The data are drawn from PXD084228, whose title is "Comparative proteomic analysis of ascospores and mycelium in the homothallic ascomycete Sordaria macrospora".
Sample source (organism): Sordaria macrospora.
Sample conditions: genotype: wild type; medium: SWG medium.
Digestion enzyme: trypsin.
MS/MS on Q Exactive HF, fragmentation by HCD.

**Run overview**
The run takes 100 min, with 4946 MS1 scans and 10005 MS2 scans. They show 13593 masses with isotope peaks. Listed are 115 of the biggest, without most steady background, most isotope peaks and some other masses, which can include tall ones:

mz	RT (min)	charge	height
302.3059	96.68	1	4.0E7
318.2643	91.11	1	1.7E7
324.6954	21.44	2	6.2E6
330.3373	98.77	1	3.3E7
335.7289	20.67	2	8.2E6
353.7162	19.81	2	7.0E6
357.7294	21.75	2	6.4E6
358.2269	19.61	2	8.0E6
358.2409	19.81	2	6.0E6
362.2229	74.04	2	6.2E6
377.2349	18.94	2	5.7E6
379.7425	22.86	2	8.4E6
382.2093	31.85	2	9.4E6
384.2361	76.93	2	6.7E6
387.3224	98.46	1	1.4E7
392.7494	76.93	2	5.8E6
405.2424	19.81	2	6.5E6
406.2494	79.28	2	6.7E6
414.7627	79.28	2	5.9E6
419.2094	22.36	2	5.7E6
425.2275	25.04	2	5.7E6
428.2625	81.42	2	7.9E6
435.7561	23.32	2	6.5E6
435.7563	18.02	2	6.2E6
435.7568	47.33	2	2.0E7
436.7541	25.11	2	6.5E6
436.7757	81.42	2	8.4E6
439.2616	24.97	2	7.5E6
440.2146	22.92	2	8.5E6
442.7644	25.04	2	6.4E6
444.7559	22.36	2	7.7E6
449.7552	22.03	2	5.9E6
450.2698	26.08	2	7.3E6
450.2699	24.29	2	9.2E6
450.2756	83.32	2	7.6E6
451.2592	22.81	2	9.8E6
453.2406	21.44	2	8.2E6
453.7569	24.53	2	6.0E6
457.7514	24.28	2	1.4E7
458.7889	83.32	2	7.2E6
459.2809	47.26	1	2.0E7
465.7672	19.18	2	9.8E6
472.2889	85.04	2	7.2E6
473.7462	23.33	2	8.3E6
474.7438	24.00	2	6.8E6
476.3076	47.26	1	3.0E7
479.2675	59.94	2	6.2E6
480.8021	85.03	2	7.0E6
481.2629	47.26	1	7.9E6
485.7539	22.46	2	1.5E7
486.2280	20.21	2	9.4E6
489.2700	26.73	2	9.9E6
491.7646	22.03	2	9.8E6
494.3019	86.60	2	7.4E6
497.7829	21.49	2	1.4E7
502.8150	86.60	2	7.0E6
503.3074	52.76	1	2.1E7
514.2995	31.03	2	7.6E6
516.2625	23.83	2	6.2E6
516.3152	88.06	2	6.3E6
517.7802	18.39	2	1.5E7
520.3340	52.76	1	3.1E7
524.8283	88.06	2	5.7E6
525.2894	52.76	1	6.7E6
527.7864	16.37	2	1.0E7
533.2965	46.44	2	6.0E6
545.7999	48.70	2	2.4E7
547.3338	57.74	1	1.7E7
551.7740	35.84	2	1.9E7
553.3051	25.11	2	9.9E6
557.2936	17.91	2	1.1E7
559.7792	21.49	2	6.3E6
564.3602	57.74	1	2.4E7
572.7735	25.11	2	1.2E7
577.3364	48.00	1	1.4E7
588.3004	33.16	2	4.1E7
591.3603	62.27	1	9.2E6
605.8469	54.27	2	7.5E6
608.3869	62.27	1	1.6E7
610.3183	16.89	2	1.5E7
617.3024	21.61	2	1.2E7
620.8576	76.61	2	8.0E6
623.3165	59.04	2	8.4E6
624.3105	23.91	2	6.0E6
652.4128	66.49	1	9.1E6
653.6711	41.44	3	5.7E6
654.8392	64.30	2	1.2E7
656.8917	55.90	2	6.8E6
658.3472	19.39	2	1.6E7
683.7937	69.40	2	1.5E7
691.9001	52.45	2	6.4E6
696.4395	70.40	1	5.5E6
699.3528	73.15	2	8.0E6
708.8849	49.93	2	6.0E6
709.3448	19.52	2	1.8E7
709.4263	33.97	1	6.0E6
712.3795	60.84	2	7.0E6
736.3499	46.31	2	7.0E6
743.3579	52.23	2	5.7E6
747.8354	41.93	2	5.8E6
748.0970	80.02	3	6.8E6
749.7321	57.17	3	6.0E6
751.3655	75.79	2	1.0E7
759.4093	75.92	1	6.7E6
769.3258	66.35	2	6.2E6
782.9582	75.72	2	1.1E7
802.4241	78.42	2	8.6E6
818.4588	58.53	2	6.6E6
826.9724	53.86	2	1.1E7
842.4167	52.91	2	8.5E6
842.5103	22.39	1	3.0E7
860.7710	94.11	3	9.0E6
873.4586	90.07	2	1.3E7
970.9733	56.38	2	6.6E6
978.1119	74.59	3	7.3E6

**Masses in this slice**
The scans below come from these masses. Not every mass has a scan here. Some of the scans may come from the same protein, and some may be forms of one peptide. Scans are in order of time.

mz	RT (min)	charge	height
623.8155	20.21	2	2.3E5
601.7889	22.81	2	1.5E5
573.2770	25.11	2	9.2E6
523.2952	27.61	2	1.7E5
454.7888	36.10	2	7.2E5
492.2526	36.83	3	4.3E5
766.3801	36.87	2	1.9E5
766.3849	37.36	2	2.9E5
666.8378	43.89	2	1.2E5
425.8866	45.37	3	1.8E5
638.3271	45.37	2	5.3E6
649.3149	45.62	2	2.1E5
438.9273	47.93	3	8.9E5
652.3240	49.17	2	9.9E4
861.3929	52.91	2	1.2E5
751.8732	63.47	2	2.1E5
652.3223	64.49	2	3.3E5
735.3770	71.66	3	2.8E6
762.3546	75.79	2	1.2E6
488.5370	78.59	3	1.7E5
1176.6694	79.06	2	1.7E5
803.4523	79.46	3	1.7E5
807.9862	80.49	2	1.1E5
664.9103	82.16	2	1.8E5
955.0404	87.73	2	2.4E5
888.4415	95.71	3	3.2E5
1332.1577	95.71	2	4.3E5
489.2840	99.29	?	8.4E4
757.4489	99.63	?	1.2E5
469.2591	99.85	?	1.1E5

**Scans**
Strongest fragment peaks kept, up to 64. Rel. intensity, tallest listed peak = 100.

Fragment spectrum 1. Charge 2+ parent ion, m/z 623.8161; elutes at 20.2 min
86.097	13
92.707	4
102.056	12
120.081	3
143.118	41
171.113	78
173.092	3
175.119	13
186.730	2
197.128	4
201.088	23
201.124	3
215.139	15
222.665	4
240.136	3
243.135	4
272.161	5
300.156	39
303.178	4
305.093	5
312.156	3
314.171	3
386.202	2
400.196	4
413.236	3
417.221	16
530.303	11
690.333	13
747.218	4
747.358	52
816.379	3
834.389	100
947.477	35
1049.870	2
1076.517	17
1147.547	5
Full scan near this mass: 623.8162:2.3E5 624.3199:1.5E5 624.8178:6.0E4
ID: AVEITEEQATR
Confidence in the match: very likely
Also possible: n/a
Source protein: Uncharacterized protein (SMACR_00044, A0A8S8ZCB3)
Annotation:
86.097	13	imm L/I
92.707	4	n/a
102.056	12	imm E
120.081	3	n/a
143.118	41	a2
171.113	78	b2
173.092	3	int(AT)
175.119	13	y1
186.730	2	n/a
197.128	4	int(IT-H2O)
201.088	23	n/a
201.124	3	n/a
215.139	15	int(IT)
222.665	4	n/a
240.136	3	n/a
243.135	4	int(EI)
272.161	5	a3
300.156	39	b3
303.178	4	n/a
305.093	5	n/a
312.156	3	n/a
314.171	3	n/a
386.202	2	n/a
400.196	4	n/a
413.236	3	b4
417.221	16	n/a
530.303	11	n/a
690.333	13	n/a
747.218	4	n/a
747.358	52	n/a
816.379	3	y7-H2O
834.389	100	y7
947.477	35	y8
1049.870	2	n/a
1076.517	17	y9
1147.547	5	n/a

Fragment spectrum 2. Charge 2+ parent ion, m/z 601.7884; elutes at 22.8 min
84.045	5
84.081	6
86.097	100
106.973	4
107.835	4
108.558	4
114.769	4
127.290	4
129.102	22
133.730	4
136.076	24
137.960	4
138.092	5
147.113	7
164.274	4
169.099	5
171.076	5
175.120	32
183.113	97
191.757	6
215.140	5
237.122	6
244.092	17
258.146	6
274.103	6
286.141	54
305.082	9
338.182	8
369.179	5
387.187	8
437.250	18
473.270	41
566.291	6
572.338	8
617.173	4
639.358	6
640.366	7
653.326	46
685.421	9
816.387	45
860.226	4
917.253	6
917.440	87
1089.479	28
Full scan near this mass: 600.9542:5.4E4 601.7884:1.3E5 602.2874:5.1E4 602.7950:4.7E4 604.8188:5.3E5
ID: LD[Carbamidomethyl]TYSEVYR
Confidence in the match: very likely
Also possible: n/a
Source protein: 40S ribosomal protein S7 (SMACR_06672, A0A8S8ZP33)
Annotation:
84.045	5	imm E-H2O
84.081	6	n/a
86.097	100	imm L/I
106.973	4	n/a
107.835	4	n/a
108.558	4	n/a
114.769	4	n/a
127.290	4	n/a
129.102	22	n/a
133.730	4	n/a
136.076	24	imm Y
137.960	4	n/a
138.092	5	n/a
147.113	7	n/a
164.274	4	n/a
169.099	5	n/a
171.076	5	n/a
175.120	32	y1
183.113	97	n/a
191.757	6	n/a
215.140	5	n/a
237.122	6	n/a
244.092	17	n/a
258.146	6	a2
274.103	6	int(D[Carbamidomethyl]T)
286.141	54	b2
305.082	9	n/a
338.182	8	y2
369.179	5	b3-H2O
387.187	8	b3
437.250	18	y3
473.270	41	n/a
566.291	6	y4
572.338	8	n/a
617.173	4	n/a
639.358	6	n/a
640.366	7	n/a
653.326	46	y5
685.421	9	n/a
816.387	45	y6
860.226	4	n/a
917.253	6	n/a
917.440	87	y7
1089.479	28	y8

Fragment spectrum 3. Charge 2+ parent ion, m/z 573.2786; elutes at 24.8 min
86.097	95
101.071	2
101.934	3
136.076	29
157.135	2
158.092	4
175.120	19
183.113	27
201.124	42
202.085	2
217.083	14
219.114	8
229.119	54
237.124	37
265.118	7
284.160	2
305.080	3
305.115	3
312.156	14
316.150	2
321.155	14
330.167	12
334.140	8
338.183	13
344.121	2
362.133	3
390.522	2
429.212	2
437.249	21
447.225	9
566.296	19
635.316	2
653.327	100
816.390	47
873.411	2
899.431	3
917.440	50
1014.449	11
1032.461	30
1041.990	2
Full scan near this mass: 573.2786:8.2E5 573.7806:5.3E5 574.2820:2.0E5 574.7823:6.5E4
Against scan 2, the neutral mass is about 57.02 Da lighter. Recurring here: scan 2's y1, y2, y3, y4, y5, y6 and y7. Shifted by that mass: that scan's b2 to 229.119, b3 to 330.167, y8 to 1032.461.
ID: LDTYSEVYR
Confidence in the match: near certain
Also possible: n/a
Source protein: 40S ribosomal protein S7 (SMACR_06672, A0A8S8ZP33)
Annotation:
86.097	95	imm L/I
101.071	2	n/a
101.934	3	n/a
136.076	29	imm Y
157.135	2	n/a
158.092	4	y1-NH3
175.120	19	y1
183.113	27	n/a
201.124	42	a2
202.085	2	n/a
217.083	14	int(DT)
219.114	8	n/a
229.119	54	b2
237.124	37	int(TY-CO)
265.118	7	int(TY)
284.160	2	n/a
305.080	3	n/a
305.115	3	n/a
312.156	14	b3-H2O
316.150	2	int(SEV)
321.155	14	y2-NH3
330.167	12	b3
334.140	8	n/a
338.183	13	y2
344.121	2	n/a
362.133	3	n/a
390.522	2	n/a
429.212	2	n/a
437.249	21	y3
447.225	9	n/a
566.296	19	y4
635.316	2	y5-H2O
653.327	100	y5
816.390	47	y6
873.411	2	n/a
899.431	3	y7-H2O
917.440	50	y7
1014.449	11	y8-H2O
1032.461	30	y8
1041.990	2	n/a

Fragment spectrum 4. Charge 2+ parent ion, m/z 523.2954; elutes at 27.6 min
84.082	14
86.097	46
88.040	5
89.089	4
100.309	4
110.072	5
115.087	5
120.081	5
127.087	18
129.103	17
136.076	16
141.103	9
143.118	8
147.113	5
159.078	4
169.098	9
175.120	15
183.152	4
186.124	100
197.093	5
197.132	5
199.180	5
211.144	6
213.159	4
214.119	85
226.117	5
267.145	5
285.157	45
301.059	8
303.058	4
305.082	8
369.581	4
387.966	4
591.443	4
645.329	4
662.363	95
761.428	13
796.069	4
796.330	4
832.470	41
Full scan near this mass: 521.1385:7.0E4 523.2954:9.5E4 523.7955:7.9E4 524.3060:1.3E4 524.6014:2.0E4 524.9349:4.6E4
ID: unassigned

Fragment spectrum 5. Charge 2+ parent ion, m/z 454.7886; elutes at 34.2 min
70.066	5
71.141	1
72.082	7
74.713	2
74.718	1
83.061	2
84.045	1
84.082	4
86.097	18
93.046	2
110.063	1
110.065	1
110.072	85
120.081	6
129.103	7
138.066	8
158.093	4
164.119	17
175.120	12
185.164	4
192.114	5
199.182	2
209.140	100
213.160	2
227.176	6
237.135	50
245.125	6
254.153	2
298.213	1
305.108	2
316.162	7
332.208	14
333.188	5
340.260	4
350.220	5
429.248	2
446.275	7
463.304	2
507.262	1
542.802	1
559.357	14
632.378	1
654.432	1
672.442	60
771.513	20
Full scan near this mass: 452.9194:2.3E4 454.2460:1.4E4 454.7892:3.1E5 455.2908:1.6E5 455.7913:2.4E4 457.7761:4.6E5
ID: HVLILASR
Confidence in the match: near certain
Also possible: n/a
Source protein: 40S ribosomal protein S7 (SMACR_06672, A0A8S8ZP33)
Annotation:
70.066	5	n/a
71.141	1	n/a
72.082	7	imm V
74.713	2	n/a
74.718	1	n/a
83.061	2	n/a
84.045	1	n/a
84.082	4	n/a
86.097	18	imm L/I
93.046	2	n/a
110.063	1	n/a
110.065	1	n/a
110.072	85	imm H
120.081	6	n/a
129.103	7	n/a
138.066	8	n/a
158.093	4	y1-NH3
164.119	17	n/a
175.120	12	y1
185.164	4	int(VL-CO)
192.114	5	n/a
199.182	2	int(LI-CO)
209.140	100	a2
213.160	2	int(VL)
227.176	6	int(LI)
237.135	50	b2
245.125	6	y2-NH3
254.153	2	n/a
298.213	1	int(ILA)
305.108	2	n/a
316.162	7	y3-NH3
332.208	14	b3-H2O
333.188	5	y3
340.260	4	int(LIL)
350.220	5	b3
429.248	2	y4-NH3
446.275	7	y4
463.304	2	b4
507.262	1	n/a
542.802	1	n/a
559.357	14	y5
632.378	1	n/a
654.432	1	y6-H2O
672.442	60	y6
771.513	20	y7

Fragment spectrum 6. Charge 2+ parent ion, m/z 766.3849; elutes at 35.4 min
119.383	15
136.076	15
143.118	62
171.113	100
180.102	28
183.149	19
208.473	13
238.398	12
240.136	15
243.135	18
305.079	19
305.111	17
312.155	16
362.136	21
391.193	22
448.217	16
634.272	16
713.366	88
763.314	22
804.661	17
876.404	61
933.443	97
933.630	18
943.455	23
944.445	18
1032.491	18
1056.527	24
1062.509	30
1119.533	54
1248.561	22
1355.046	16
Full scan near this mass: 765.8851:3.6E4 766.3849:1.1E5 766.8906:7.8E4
ID: AVLESVGIEAD[Carbamidomethyl]SER
Confidence in the match: toss-up
Also possible: AVLESVGIEADSE[Carbamidomethyl]R, long shot
These differ only in where the modification sits.
Source protein: 60S acidic ribosomal protein P2 (SMACR_00256, A0A8S9A4E6), if the peptide is right
Annotation for the first candidate:
119.383	15	n/a
136.076	15	n/a
143.118	62	a2
171.113	100	b2
180.102	28	n/a
183.149	19	n/a
208.473	13	n/a
238.398	12	n/a
240.136	15	n/a
243.135	18	int(LE)
305.079	19	n/a
305.111	17	n/a
312.155	16	n/a
362.136	21	n/a
391.193	22	y3
448.217	16	n/a
634.272	16	y5
713.366	88	n/a
763.314	22	y6
804.661	17	n/a
876.404	61	y7
933.443	97	y8
933.630	18	n/a
943.455	23	n/a
944.445	18	n/a
1032.491	18	y9
1056.527	24	n/a
1062.509	30	n/a
1119.533	54	y10
1248.561	22	y11
1355.046	16	n/a

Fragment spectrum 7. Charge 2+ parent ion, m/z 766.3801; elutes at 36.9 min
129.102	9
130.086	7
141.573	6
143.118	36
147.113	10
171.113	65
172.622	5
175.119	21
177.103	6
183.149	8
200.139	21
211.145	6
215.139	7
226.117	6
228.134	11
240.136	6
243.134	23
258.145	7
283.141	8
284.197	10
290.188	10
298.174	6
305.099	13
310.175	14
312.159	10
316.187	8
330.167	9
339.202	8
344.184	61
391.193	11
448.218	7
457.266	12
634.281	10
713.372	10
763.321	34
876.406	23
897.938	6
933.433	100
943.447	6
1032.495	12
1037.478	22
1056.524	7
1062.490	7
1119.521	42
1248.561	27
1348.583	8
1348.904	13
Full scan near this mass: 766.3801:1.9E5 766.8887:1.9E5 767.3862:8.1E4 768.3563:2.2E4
ID: AVLESVGIEAD[Carbamidomethyl]SER
Confidence in the match: toss-up
Also possible: AVLESVGIEADSE[Carbamidomethyl]R, long shot
These differ only in where the modification sits.
Source protein: 60S acidic ribosomal protein P2 (SMACR_00256, A0A8S9A4E6), if the peptide is right
Annotation for the first candidate:
129.102	9	n/a
130.086	7	n/a
141.573	6	n/a
143.118	36	a2
147.113	10	n/a
171.113	65	b2
172.622	5	n/a
175.119	21	y1
177.103	6	n/a
183.149	8	n/a
200.139	21	n/a
211.145	6	n/a
215.139	7	int(LE-CO)
226.117	6	n/a
228.134	11	n/a
240.136	6	n/a
243.134	23	int(LE)
258.145	7	n/a
283.141	8	n/a
284.197	10	b3
290.188	10	n/a
298.174	6	n/a
305.099	13	n/a
310.175	14	n/a
312.159	10	n/a
316.187	8	n/a
330.167	9	int(LES)
339.202	8	n/a
344.184	61	n/a
391.193	11	y3
448.218	7	n/a
457.266	12	n/a
634.281	10	y5
713.372	10	n/a
763.321	34	y6
876.406	23	y7
897.938	6	n/a
933.433	100	y8
943.447	6	n/a
1032.495	12	y9
1037.478	22	n/a
1056.524	7	n/a
1062.490	7	n/a
1119.521	42	y10
1248.561	27	y11
1348.583	8	n/a
1348.904	13	n/a

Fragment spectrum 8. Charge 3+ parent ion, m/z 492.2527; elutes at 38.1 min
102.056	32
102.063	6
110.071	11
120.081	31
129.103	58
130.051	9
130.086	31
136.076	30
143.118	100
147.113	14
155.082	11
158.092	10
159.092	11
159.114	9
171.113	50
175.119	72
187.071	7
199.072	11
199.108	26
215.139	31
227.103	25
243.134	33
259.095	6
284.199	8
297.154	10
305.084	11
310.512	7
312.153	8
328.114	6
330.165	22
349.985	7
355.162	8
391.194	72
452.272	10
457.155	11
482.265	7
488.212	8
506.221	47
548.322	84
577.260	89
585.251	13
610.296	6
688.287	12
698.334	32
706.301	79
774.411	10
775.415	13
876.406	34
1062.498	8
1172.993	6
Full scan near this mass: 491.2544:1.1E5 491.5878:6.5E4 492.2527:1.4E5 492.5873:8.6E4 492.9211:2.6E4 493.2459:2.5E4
ID: AVLESVGIEADSER
Confidence in the match: near certain
Also possible: n/a
Source protein: 60S acidic ribosomal protein P2 (SMACR_00256, A0A8S9A4E6)
Annotation:
102.056	32	imm E
102.063	6	n/a
110.071	11	n/a
120.081	31	n/a
129.103	58	n/a
130.051	9	n/a
130.086	31	n/a
136.076	30	n/a
143.118	100	a2
147.113	14	n/a
155.082	11	n/a
158.092	10	y1-NH3
159.092	11	n/a
159.114	9	n/a
171.113	50	b2
175.119	72	y1
187.071	7	int(AD)
199.072	11	n/a
199.108	26	n/a
215.139	31	int(LE-CO)
227.103	25	n/a
243.134	33	int(LE)
259.095	6	n/a
284.199	8	b3
297.154	10	n/a
305.084	11	n/a
310.512	7	n/a
312.153	8	n/a
328.114	6	n/a
330.165	22	int(LES)
349.985	7	n/a
355.162	8	n/a
391.194	72	y3
452.272	10	n/a
457.155	11	n/a
482.265	7	b5-H2O
488.212	8	y4-H2O
506.221	47	y4
548.322	84	n/a
577.260	89	y5
585.251	13	n/a
610.296	6	n/a
688.287	12	y6-H2O
698.334	32	n/a
706.301	79	y6
774.411	10	n/a
775.415	13	n/a
876.406	34	y8
1062.498	8	y10
1172.993	6	n/a
Further peaks fit a co-eluting peptide: KPDDELPEPYLR, 3+, precursor 491.26. Ions: y4 548.322, b5 585.251, b6 698.334, y6 774.411

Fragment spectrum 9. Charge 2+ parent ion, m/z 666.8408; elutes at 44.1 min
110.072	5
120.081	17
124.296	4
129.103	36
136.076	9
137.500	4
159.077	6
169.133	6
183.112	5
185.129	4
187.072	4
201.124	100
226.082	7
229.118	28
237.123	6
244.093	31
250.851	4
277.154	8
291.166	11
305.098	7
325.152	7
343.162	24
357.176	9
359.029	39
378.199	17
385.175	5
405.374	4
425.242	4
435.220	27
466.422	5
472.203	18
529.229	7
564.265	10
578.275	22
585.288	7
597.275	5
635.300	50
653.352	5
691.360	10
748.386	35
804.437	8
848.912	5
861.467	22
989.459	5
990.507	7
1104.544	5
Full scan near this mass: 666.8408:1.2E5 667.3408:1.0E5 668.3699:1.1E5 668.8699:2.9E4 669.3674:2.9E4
ID: unassigned

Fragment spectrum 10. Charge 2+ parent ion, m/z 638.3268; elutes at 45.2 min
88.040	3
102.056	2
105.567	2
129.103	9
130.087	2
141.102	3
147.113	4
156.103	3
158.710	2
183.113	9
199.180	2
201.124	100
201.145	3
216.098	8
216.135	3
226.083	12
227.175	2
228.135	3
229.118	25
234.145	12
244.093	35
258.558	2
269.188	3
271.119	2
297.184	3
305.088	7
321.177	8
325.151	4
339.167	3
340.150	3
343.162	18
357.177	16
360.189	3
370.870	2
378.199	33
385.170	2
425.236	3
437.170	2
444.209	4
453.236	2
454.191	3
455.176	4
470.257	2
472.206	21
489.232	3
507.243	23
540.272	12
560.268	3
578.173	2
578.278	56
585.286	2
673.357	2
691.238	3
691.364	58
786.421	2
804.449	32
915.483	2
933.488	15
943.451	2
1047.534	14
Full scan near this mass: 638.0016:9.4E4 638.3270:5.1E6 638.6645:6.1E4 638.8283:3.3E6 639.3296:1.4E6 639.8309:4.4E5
ID: DLNELIAEGSSK
Confidence in the match: near certain
Also possible: n/a
Source protein: 60S acidic ribosomal protein P2 (SMACR_00256, A0A8S9A4E6)
Annotation:
88.040	3	a1
102.056	2	imm E
105.567	2	n/a
129.103	9	y1-H2O
130.087	2	y1-NH3
141.102	3	n/a
147.113	4	y1
156.103	3	n/a
158.710	2	n/a
183.113	9	n/a
199.180	2	int(LI-CO)
201.124	100	a2
201.145	3	n/a
216.098	8	int(NE-CO)
216.135	3	y2-H2O
226.083	12	int(NE-H2O)
227.175	2	int(LI)
228.135	3	int(LN)
229.118	25	b2
234.145	12	y2
244.093	35	int(NE)
258.558	2	n/a
269.188	3	n/a
271.119	2	n/a
297.184	3	n/a
305.088	7	n/a
321.177	8	y3
325.151	4	b3-H2O
339.167	3	int(LNE-H2O)
340.150	3	n/a
343.162	18	b3
357.177	16	int(LNE)
360.189	3	y4-H2O
370.870	2	n/a
378.199	33	y4
385.170	2	n/a
425.236	3	n/a
437.170	2	n/a
444.209	4	a4
453.236	2	n/a
454.191	3	b4-H2O
455.176	4	b4-NH3
470.257	2	n/a
472.206	21	b4
489.232	3	y5-H2O
507.243	23	y5
540.272	12	n/a
560.268	3	y6-H2O
578.173	2	n/a
578.278	56	y6
585.286	2	b5
673.357	2	y7-H2O
691.238	3	n/a
691.364	58	y7
786.421	2	n/a
804.449	32	y8
915.483	2	y9-H2O
933.488	15	y9
943.451	2	n/a
1047.534	14	y10

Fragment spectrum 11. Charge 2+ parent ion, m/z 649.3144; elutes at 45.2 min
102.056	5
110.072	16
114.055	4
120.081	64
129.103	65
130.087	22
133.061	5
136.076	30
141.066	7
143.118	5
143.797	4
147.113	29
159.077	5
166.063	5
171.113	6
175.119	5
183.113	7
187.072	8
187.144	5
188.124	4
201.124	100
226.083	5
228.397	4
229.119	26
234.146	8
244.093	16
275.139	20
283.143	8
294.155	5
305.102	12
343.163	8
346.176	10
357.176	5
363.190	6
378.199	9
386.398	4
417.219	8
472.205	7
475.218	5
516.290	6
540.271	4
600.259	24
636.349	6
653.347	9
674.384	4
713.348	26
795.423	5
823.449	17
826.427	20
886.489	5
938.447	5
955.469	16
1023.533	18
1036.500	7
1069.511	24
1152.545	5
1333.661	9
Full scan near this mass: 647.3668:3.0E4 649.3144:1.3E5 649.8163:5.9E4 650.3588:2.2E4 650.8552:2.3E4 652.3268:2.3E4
Against scan 10, this peptide measures about 21.98 Da heavier. The peaks in common include that scan's b2, b3, b4, y1, y2 and y4. Moved by the same mass: that scan's y6 to 600.259, y7 to 713.348, y8 to 826.427, y9 to 955.469, y10 to 1069.511.
ID: DLNELIAEGSSK with a sodium ion in place of a proton (+21.982 Da); the site is not settled
Confidence in the match: very likely
Also possible: n/a
Source protein: 60S acidic ribosomal protein P2 (SMACR_00256, A0A8S9A4E6)
Annotation:
102.056	5	imm E
110.072	16	n/a
114.055	4	n/a
120.081	64	n/a
129.103	65	y1-H2O
130.087	22	y1-NH3
133.061	5	n/a
136.076	30	n/a
141.066	7	n/a
143.118	5	n/a
143.797	4	n/a
147.113	29	y1
159.077	5	n/a
166.063	5	n/a
171.113	6	n/a
175.119	5	n/a
183.113	7	n/a
187.072	8	n/a
187.144	5	n/a
188.124	4	n/a
201.124	100	a2
226.083	5	int(NE-H2O)
228.397	4	n/a
229.119	26	b2
234.146	8	y2
244.093	16	int(NE)
275.139	20	n/a
283.143	8	n/a
294.155	5	n/a
305.102	12	n/a
343.163	8	b3
346.176	10	n/a
357.176	5	y7 2+
363.190	6	n/a
378.199	9	y4
386.398	4	n/a
417.219	8	n/a
472.205	7	b4
475.218	5	n/a
516.290	6	n/a
540.271	4	n/a
600.259	24	y6
636.349	6	n/a
653.347	9	n/a
674.384	4	n/a
713.348	26	y7
795.423	5	n/a
823.449	17	n/a
826.427	20	y8
886.489	5	n/a
938.447	5	y9-NH3
955.469	16	y9
1023.533	18	n/a
1036.500	7	n/a
1069.511	24	y10
1152.545	5	n/a
1333.661	9	n/a

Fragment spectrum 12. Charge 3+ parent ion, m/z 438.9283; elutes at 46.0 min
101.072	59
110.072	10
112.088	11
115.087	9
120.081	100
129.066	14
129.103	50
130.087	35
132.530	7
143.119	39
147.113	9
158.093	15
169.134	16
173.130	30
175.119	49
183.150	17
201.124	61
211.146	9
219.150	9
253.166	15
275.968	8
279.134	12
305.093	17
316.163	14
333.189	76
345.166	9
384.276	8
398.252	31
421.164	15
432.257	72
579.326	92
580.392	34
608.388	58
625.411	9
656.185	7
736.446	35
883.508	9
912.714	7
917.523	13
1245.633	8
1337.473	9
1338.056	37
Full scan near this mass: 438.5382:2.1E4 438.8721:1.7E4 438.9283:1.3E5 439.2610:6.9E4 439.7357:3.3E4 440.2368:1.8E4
ID: GALRPLQFVSAR
Confidence in the match: near certain
Also possible: n/a
Source protein: 40S ribosomal protein S7 (SMACR_06672, A0A8S8ZP33)
Annotation:
101.072	59	a2
110.072	10	n/a
112.088	11	imm R-NH3
115.087	9	n/a
120.081	100	imm F
129.066	14	b2
129.103	50	n/a
130.087	35	n/a
132.530	7	n/a
143.119	39	n/a
147.113	9	n/a
158.093	15	y1-NH3
169.134	16	n/a
173.130	30	n/a
175.119	49	y1
183.150	17	int(PL-CO)
201.124	61	n/a
211.146	9	int(PL)
219.150	9	n/a
253.166	15	n/a
275.968	8	n/a
279.134	12	n/a
305.093	17	n/a
316.163	14	y3-NH3
333.189	76	y3
345.166	9	n/a
384.276	8	n/a
398.252	31	b4
421.164	15	n/a
432.257	72	y4
579.326	92	y5
580.392	34	a6
608.388	58	b6
625.411	9	n/a
656.185	7	n/a
736.446	35	b7
883.508	9	b8
912.714	7	n/a
917.523	13	y8
1245.633	8	n/a
1337.473	9	n/a
1338.056	37	n/a

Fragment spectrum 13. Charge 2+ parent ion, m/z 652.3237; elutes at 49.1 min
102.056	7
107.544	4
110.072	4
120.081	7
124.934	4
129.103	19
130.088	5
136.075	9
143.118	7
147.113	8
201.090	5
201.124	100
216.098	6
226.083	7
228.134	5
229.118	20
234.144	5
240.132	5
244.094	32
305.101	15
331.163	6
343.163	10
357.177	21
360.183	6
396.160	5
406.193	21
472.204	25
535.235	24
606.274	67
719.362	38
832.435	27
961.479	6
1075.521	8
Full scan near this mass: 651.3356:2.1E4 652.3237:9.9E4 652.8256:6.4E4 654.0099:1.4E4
Compared with scan 10, this peptide measures about 27.99 Da heavier. Recurring here: that scan's b2, b3, b4, y1 and y2. Moved by the same mass: that scan's y4 to 406.193, y5 to 535.235, y6 to 606.274, y7 to 719.362, y8 to 832.435.
ID: DLNELIAEGS[Formyl]SK
Confidence in the match: likely
Also possible: DLNELIAEGSS[Formyl]K, long shot
These differ only in where the modification sits.
Source protein: 60S acidic ribosomal protein P2 (SMACR_00256, A0A8S9A4E6)
Annotation for the first candidate:
102.056	7	imm E
107.544	4	n/a
110.072	4	n/a
120.081	7	n/a
124.934	4	n/a
129.103	19	y1-H2O
130.088	5	y1-NH3
136.075	9	n/a
143.118	7	n/a
147.113	8	y1
201.090	5	n/a
201.124	100	a2
216.098	6	int(NE-CO)
226.083	7	int(NE-H2O)
228.134	5	int(LN)
229.118	20	b2
234.144	5	y2
240.132	5	n/a
244.094	32	int(NE)
305.101	15	n/a
331.163	6	y3-H2O
343.163	10	b3
357.177	21	int(LNE)
360.183	6	y7 2+
396.160	5	n/a
406.193	21	y4
472.204	25	b4
535.235	24	y5
606.274	67	y6
719.362	38	y7
832.435	27	y8
961.479	6	y9
1075.521	8	y10

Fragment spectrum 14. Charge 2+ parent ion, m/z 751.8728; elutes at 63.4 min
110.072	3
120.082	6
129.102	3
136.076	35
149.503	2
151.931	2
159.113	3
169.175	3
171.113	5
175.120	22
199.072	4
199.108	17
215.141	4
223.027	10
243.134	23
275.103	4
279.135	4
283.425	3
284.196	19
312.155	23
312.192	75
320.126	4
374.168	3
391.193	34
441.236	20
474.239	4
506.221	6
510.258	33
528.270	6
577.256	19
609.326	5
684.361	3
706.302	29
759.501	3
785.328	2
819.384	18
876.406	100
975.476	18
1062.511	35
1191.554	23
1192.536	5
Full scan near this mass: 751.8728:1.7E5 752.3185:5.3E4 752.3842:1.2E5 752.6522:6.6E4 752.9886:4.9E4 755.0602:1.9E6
Compared with scan 8, the neutral mass is about 27.99 Da heavier. Shared peaks include scan 8's y1, y3, y4, y5, y6, y8 and y10. Shifted by that mass: that scan's b2 to 199.108, b3 to 312.192.
ID: [Formyl]-AVLESVGIEADSER
Confidence in the match: very likely
Also possible: n/a
Source protein: 60S acidic ribosomal protein P2 (SMACR_00256, A0A8S9A4E6)
Annotation:
110.072	3	n/a
120.082	6	n/a
129.102	3	n/a
136.076	35	n/a
149.503	2	n/a
151.931	2	n/a
159.113	3	n/a
169.175	3	n/a
171.113	5	a2
175.120	22	y1
199.072	4	n/a
199.108	17	b2
215.141	4	int(LE-CO)
223.027	10	n/a
243.134	23	int(LE)
275.103	4	n/a
279.135	4	n/a
283.425	3	n/a
284.196	19	a3
312.155	23	n/a
312.192	75	b3
320.126	4	n/a
374.168	3	y3-NH3
391.193	34	y3
441.236	20	b4
474.239	4	n/a
506.221	6	y4
510.258	33	b5-H2O
528.270	6	b5
577.256	19	y5
609.326	5	b6-H2O
684.361	3	b7
706.302	29	y6
759.501	3	n/a
785.328	2	n/a
819.384	18	y7
876.406	100	y8
975.476	18	y9
1062.511	35	y10
1191.554	23	y11
1192.536	5	n/a

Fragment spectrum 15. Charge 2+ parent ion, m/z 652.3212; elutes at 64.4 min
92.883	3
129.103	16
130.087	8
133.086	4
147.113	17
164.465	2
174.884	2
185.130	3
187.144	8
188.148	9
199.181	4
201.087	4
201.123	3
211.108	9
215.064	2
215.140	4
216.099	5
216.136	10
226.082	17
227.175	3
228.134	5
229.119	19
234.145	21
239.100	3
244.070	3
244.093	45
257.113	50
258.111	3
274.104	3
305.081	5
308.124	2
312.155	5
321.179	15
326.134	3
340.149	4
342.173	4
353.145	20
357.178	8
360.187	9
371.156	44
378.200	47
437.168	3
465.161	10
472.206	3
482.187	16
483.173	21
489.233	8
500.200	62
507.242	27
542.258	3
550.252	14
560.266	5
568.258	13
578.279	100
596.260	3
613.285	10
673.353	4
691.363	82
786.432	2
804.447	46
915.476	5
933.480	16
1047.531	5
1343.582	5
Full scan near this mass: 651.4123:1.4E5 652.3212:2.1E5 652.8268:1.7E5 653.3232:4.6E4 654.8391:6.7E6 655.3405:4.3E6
Against scan 10, the neutral mass is about 27.99 Da heavier. The peaks in common include that scan's y2, y3, y4, y5, y6, y7, y8 and y10. Shifted by that mass: that scan's b2 to 257.113, b3 to 371.156, b4 to 500.200, b5 to 613.285.
ID: [Formyl]-DLNELIAEGSSK
Confidence in the match: likely
Also possible: n/a
Source protein: 60S acidic ribosomal protein P2 (SMACR_00256, A0A8S9A4E6), if the peptide is right
Annotation:
92.883	3	n/a
129.103	16	y1-H2O
130.087	8	y1-NH3
133.086	4	n/a
147.113	17	y1
164.465	2	n/a
174.884	2	n/a
185.130	3	int(IA)
187.144	8	n/a
188.148	9	n/a
199.181	4	int(LI-CO)
201.087	4	int(AE)
201.123	3	n/a
211.108	9	n/a
215.064	2	n/a
215.140	4	n/a
216.099	5	int(NE-CO)
216.136	10	y2-H2O
226.082	17	int(NE-H2O)
227.175	3	int(LI)
228.134	5	int(LN)
229.119	19	a2
234.145	21	y2
239.100	3	b2-H2O
244.070	3	n/a
244.093	45	int(NE)
257.113	50	b2
258.111	3	int(AEG)
274.104	3	int(EGS)
305.081	5	n/a
308.124	2	n/a
312.155	5	n/a
321.179	15	y3
326.134	3	n/a
340.149	4	n/a
342.173	4	n/a
353.145	20	b3-H2O
357.178	8	int(LNE)
360.187	9	y4-H2O
371.156	44	b3
378.200	47	y4
437.168	3	n/a
465.161	10	n/a
472.206	3	a4
482.187	16	b4-H2O
483.173	21	b4-NH3
489.233	8	y5-H2O
500.200	62	b4
507.242	27	y5
542.258	3	n/a
550.252	14	n/a
560.266	5	y6-H2O
568.258	13	n/a
578.279	100	y6
596.260	3	b5-NH3
613.285	10	b5
673.353	4	y7-H2O
691.363	82	y7
786.432	2	y8-H2O
804.447	46	y8
915.476	5	y9-H2O
933.480	16	n/a
1047.531	5	y10
1343.582	5	n/a

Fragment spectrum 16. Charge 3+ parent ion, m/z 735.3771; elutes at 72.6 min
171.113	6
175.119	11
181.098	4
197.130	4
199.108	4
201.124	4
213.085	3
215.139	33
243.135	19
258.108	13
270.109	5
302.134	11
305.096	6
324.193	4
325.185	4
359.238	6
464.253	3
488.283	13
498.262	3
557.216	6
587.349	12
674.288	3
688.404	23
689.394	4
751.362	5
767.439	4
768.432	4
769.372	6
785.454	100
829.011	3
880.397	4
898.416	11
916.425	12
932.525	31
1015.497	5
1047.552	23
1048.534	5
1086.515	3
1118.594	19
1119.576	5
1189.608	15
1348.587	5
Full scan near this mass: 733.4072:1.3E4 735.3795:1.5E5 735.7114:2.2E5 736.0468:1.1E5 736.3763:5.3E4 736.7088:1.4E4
ID: no confident match

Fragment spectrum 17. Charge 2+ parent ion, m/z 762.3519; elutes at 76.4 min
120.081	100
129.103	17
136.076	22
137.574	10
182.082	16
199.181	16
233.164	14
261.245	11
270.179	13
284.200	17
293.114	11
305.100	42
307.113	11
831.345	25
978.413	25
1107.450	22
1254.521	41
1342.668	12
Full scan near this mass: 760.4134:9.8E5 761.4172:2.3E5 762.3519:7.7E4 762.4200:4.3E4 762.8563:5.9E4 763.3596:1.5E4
ID: GVIFEFPQTTAEY and a sodium ion in place of a proton (+21.982 Da), position not fixed by the fragments
Confidence in the match: toss-up
Also possible: n/a
Source protein: 40S ribosomal protein S7 (SMACR_06672, A0A8S8ZP33), if the peptide is right
Annotation:
120.081	100	imm F
129.103	17	a2
136.076	22	imm Y
137.574	10	n/a
182.082	16	y1
199.181	16	n/a
233.164	14	n/a
261.245	11	n/a
270.179	13	b3
284.200	17	n/a
293.114	11	n/a
305.100	42	n/a
307.113	11	n/a
831.345	25	y7
978.413	25	y8
1107.450	22	y9
1254.521	41	y10
1342.668	12	n/a

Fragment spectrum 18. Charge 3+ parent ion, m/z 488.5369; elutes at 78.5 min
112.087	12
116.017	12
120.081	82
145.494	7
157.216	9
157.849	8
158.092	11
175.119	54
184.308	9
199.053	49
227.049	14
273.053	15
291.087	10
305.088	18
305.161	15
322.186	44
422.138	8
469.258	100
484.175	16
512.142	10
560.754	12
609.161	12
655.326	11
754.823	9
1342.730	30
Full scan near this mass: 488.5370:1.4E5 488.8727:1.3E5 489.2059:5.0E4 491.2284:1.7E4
ID: unassigned

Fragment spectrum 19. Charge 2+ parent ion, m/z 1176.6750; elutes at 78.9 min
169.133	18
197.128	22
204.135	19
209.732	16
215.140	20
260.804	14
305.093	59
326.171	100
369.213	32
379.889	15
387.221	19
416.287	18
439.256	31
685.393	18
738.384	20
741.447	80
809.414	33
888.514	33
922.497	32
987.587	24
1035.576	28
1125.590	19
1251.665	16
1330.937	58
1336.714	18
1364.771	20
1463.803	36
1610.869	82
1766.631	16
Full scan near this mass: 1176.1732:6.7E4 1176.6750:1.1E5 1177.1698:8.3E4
ID: TLTAVHDAILTDLVFPVEIVGK via the M+1 peak
Confidence in the match: near certain
Also possible: n/a
Source protein: 40S ribosomal protein S7 (SMACR_06672, A0A8S8ZP33)
Annotation:
169.133	18	n/a
197.128	22	b2-H2O
204.135	19	y2
209.732	16	n/a
215.140	20	b2
260.804	14	n/a
305.093	59	n/a
326.171	100	int(PVE)
369.213	32	b4-H2O
379.889	15	n/a
387.221	19	b4
416.287	18	y4
439.256	31	int(PVEI)
685.393	18	n/a
738.384	20	b7
741.447	80	y7
809.414	33	b8
888.514	33	y8
922.497	32	b9
987.587	24	y9
1035.576	28	b10
1125.590	19	n/a
1251.665	16	b12
1330.937	58	n/a
1336.714	18	n/a
1364.771	20	n/a
1463.803	36	b14
1610.869	82	b15
1766.631	16	n/a

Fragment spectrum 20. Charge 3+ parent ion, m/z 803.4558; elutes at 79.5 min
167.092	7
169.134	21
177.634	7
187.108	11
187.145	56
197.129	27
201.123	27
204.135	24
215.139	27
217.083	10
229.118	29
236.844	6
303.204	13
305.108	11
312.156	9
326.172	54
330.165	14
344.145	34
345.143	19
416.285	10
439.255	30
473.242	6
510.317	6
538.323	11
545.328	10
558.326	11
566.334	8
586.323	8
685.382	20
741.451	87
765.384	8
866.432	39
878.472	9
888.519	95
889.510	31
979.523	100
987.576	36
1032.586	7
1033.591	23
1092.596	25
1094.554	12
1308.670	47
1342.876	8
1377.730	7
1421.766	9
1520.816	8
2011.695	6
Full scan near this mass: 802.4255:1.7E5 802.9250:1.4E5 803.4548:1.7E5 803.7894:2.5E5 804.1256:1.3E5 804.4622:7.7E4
ID: TLTAVH[Carbamidomethyl]DAILTDLVFPVEIVGK
Confidence in the match: toss-up
Also possible: TLTAVHD[Carbamidomethyl]AILTDLVFPVEIVGK, long shot
These differ only in where the modification sits.
Source protein: 40S ribosomal protein S7 (SMACR_06672, A0A8S8ZP33), if the peptide is right
Annotation for the first candidate:
167.092	7	n/a
169.134	21	n/a
177.634	7	n/a
187.108	11	y2-NH3
187.145	56	a2
197.129	27	b2-H2O
201.123	27	int(DL-CO)
204.135	24	y2
215.139	27	b2
217.083	10	int(TD)
229.118	29	int(DL)
236.844	6	n/a
303.204	13	y3
305.108	11	n/a
312.156	9	int(LTD-H2O)
326.172	54	int(PVE)
330.165	14	int(LTD)
344.145	34	n/a
345.143	19	n/a
416.285	10	y4
439.255	30	int(PVEI)
473.242	6	int(FPVE)
510.317	6	n/a
538.323	11	int(PVEIV)
545.328	10	y5
558.326	11	n/a
566.334	8	n/a
586.323	8	n/a
685.382	20	n/a
741.451	87	y7
765.384	8	n/a
866.432	39	b8
878.472	9	n/a
888.519	95	y8
889.510	31	n/a
979.523	100	b9
987.576	36	y9
1032.586	7	n/a
1033.591	23	n/a
1092.596	25	b10
1094.554	12	n/a
1308.670	47	b12
1342.876	8	n/a
1377.730	7	n/a
1421.766	9	b13
1520.816	8	b14
2011.695	6	n/a

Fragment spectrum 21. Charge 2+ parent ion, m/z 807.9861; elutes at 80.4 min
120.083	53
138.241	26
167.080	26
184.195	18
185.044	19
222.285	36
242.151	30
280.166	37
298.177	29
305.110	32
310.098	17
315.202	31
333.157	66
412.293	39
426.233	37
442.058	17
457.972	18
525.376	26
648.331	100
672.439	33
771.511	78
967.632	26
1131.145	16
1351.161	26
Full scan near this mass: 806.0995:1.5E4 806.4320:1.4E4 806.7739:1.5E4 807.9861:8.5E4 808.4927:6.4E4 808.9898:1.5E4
ID: KAIVIFVPVPSLQGF
Confidence in the match: very likely
Also possible: n/a
Source protein: 40S ribosomal protein S7 (SMACR_06672, A0A8S8ZP33)
Annotation:
120.083	53	imm F
138.241	26	n/a
167.080	26	n/a
184.195	18	n/a
185.044	19	n/a
222.285	36	n/a
242.151	30	int(LQ)
280.166	37	int(PSL-H2O)
298.177	29	int(PSL)
305.110	32	n/a
310.098	17	n/a
315.202	31	n/a
333.157	66	y3-H2O
412.293	39	b4
426.233	37	int(PSLQ)
442.058	17	n/a
457.972	18	n/a
525.376	26	b5
648.331	100	y6
672.439	33	b6
771.511	78	b7
967.632	26	b9
1131.145	16	n/a
1351.161	26	n/a

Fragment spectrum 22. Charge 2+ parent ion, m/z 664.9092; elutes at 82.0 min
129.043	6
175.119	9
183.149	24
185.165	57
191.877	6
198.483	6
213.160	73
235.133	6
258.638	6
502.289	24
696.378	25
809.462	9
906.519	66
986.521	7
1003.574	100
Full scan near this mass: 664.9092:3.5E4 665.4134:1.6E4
ID: VLLPPINFLFR
Confidence in the match: near certain
Also possible: n/a
Source protein: Small nuclear ribonucleoprotein E (SMACR_00994, A0A8S8ZMH4)
Annotation:
129.043	6	n/a
175.119	9	y1
183.149	24	n/a
185.165	57	a2
191.877	6	n/a
198.483	6	n/a
213.160	73	b2
235.133	6	n/a
258.638	6	n/a
502.289	24	y8 2+
696.378	25	y5
809.462	9	y6
906.519	66	y7
986.521	7	n/a
1003.574	100	y8

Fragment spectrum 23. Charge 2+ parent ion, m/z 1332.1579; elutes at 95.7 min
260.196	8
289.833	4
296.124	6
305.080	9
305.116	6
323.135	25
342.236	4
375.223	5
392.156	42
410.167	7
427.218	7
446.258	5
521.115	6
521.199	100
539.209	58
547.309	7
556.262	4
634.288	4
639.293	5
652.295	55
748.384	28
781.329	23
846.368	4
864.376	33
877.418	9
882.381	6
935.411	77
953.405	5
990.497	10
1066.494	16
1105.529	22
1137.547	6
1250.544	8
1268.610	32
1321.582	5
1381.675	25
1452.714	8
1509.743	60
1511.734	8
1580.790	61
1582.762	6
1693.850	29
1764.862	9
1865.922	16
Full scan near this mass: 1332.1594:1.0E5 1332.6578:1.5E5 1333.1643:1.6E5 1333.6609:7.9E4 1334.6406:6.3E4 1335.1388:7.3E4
ID: QNPSELETAIAGALYDLESNTADLK
Confidence in the match: near certain
Also possible: n/a
Source protein: 40S ribosomal protein S7 (SMACR_06672, A0A8S8ZP33)
Annotation:
260.196	8	y2
289.833	4	n/a
296.124	6	n/a
305.080	9	n/a
305.116	6	n/a
323.135	25	b3-NH3
342.236	4	n/a
375.223	5	y3
392.156	42	n/a
410.167	7	b4-NH3
427.218	7	int(PSEL)
446.258	5	y4
521.115	6	n/a
521.199	100	n/a
539.209	58	b5-NH3
547.309	7	y5
556.262	4	int(PSELE)
634.288	4	n/a
639.293	5	n/a
652.295	55	b6-NH3
748.384	28	y7
781.329	23	b7-NH3
846.368	4	n/a
864.376	33	n/a
877.418	9	y8
882.381	6	b8-NH3
935.411	77	n/a
953.405	5	b9-NH3
990.497	10	y9
1066.494	16	b10-NH3
1105.529	22	y10
1137.547	6	b11-NH3
1250.544	8	n/a
1268.610	32	y11
1321.582	5	n/a
1381.675	25	y12
1452.714	8	y13
1509.743	60	y14
1511.734	8	n/a
1580.790	61	y15
1582.762	6	n/a
1693.850	29	y16
1764.862	9	y17
1865.922	16	y18

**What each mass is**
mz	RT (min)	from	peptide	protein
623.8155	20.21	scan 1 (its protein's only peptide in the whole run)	AVEITEEQATR	Uncharacterized protein (A0A8S8ZCB3) (rests on one peptide)
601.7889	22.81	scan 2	LD[Carbamidomethyl]TYSEVYR	40S ribosomal protein S7 (A0A8S8ZP33)
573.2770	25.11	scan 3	LDTYSEVYR	40S ribosomal protein S7 (A0A8S8ZP33)
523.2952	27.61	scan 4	not assigned	-
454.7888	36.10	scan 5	HVLILASR	40S ribosomal protein S7 (A0A8S8ZP33)
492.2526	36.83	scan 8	AVLESVGIEADSER	60S acidic ribosomal protein P2 (A0A8S9A4E6)
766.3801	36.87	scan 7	AVLESVGIEAD[Carbamidomethyl]SER (only a guess)	60S acidic ribosomal protein P2 (A0A8S9A4E6), if the peptide is right
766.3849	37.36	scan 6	AVLESVGIEAD[Carbamidomethyl]SER (only a guess)	60S acidic ribosomal protein P2 (A0A8S9A4E6), if the peptide is right
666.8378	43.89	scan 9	not assigned	-
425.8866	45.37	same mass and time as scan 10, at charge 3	DLNELIAEGSSK	60S acidic ribosomal protein P2 (A0A8S9A4E6)
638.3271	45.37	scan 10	DLNELIAEGSSK	60S acidic ribosomal protein P2 (A0A8S9A4E6)
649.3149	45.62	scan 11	DLNELIAEGSSK, carrying a sodium ion in place of a proton (+21.982 Da) at an undetermined site	60S acidic ribosomal protein P2 (A0A8S9A4E6)
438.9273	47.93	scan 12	GALRPLQFVSAR	40S ribosomal protein S7 (A0A8S8ZP33)
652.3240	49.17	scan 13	DLNELIAEGS[Formyl]SK (site uncertain)	60S acidic ribosomal protein P2 (A0A8S9A4E6)
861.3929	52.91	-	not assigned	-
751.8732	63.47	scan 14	[Formyl]-AVLESVGIEADSER	60S acidic ribosomal protein P2 (A0A8S9A4E6)
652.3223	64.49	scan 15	[Formyl]-DLNELIAEGSSK (uncertain)	60S acidic ribosomal protein P2 (A0A8S9A4E6), if the peptide is right
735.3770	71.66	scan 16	not assigned	-
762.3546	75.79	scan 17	GVIFEFPQTTAEY, carrying a sodium ion in place of a proton (+21.982 Da) at an undetermined site (only a guess)	40S ribosomal protein S7 (A0A8S8ZP33), if the peptide is right
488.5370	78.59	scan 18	not assigned	-
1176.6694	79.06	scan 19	TLTAVHDAILTDLVFPVEIVGK via the M+1 peak	40S ribosomal protein S7 (A0A8S8ZP33)
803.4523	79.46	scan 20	TLTAVH[Carbamidomethyl]DAILTDLVFPVEIVGK (only a guess)	40S ribosomal protein S7 (A0A8S8ZP33), if the peptide is right
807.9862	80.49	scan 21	KAIVIFVPVPSLQGF	40S ribosomal protein S7 (A0A8S8ZP33)
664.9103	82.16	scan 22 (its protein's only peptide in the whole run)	VLLPPINFLFR	Small nuclear ribonucleoprotein E (A0A8S8ZMH4) (rests on one peptide)
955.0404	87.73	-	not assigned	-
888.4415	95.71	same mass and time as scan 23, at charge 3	QNPSELETAIAGALYDLESNTADLK	40S ribosomal protein S7 (A0A8S8ZP33)
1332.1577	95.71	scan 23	QNPSELETAIAGALYDLESNTADLK	40S ribosomal protein S7 (A0A8S8ZP33)
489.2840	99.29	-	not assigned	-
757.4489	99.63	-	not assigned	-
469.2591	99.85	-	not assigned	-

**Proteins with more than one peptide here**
- Scans 2, 3, 5, 12, 19, 21 and 23: 6 peptides of 40S ribosomal protein S7 (SMACR_06672, A0A8S8ZP33). These scans cover residues 17-53, 62-76, 95-102, 127-148 and 176-184 of its 202 residues. Scans 17 and 20 may belong here too.
- Scans 8, 10, 11, 13 and 14: 2 peptides of 60S acidic ribosomal protein P2 (SMACR_00256, A0A8S9A4E6). These scans cover residues 25-38 and 50-61 of its 110 residues. Scans 6, 7 and 15 may belong here too.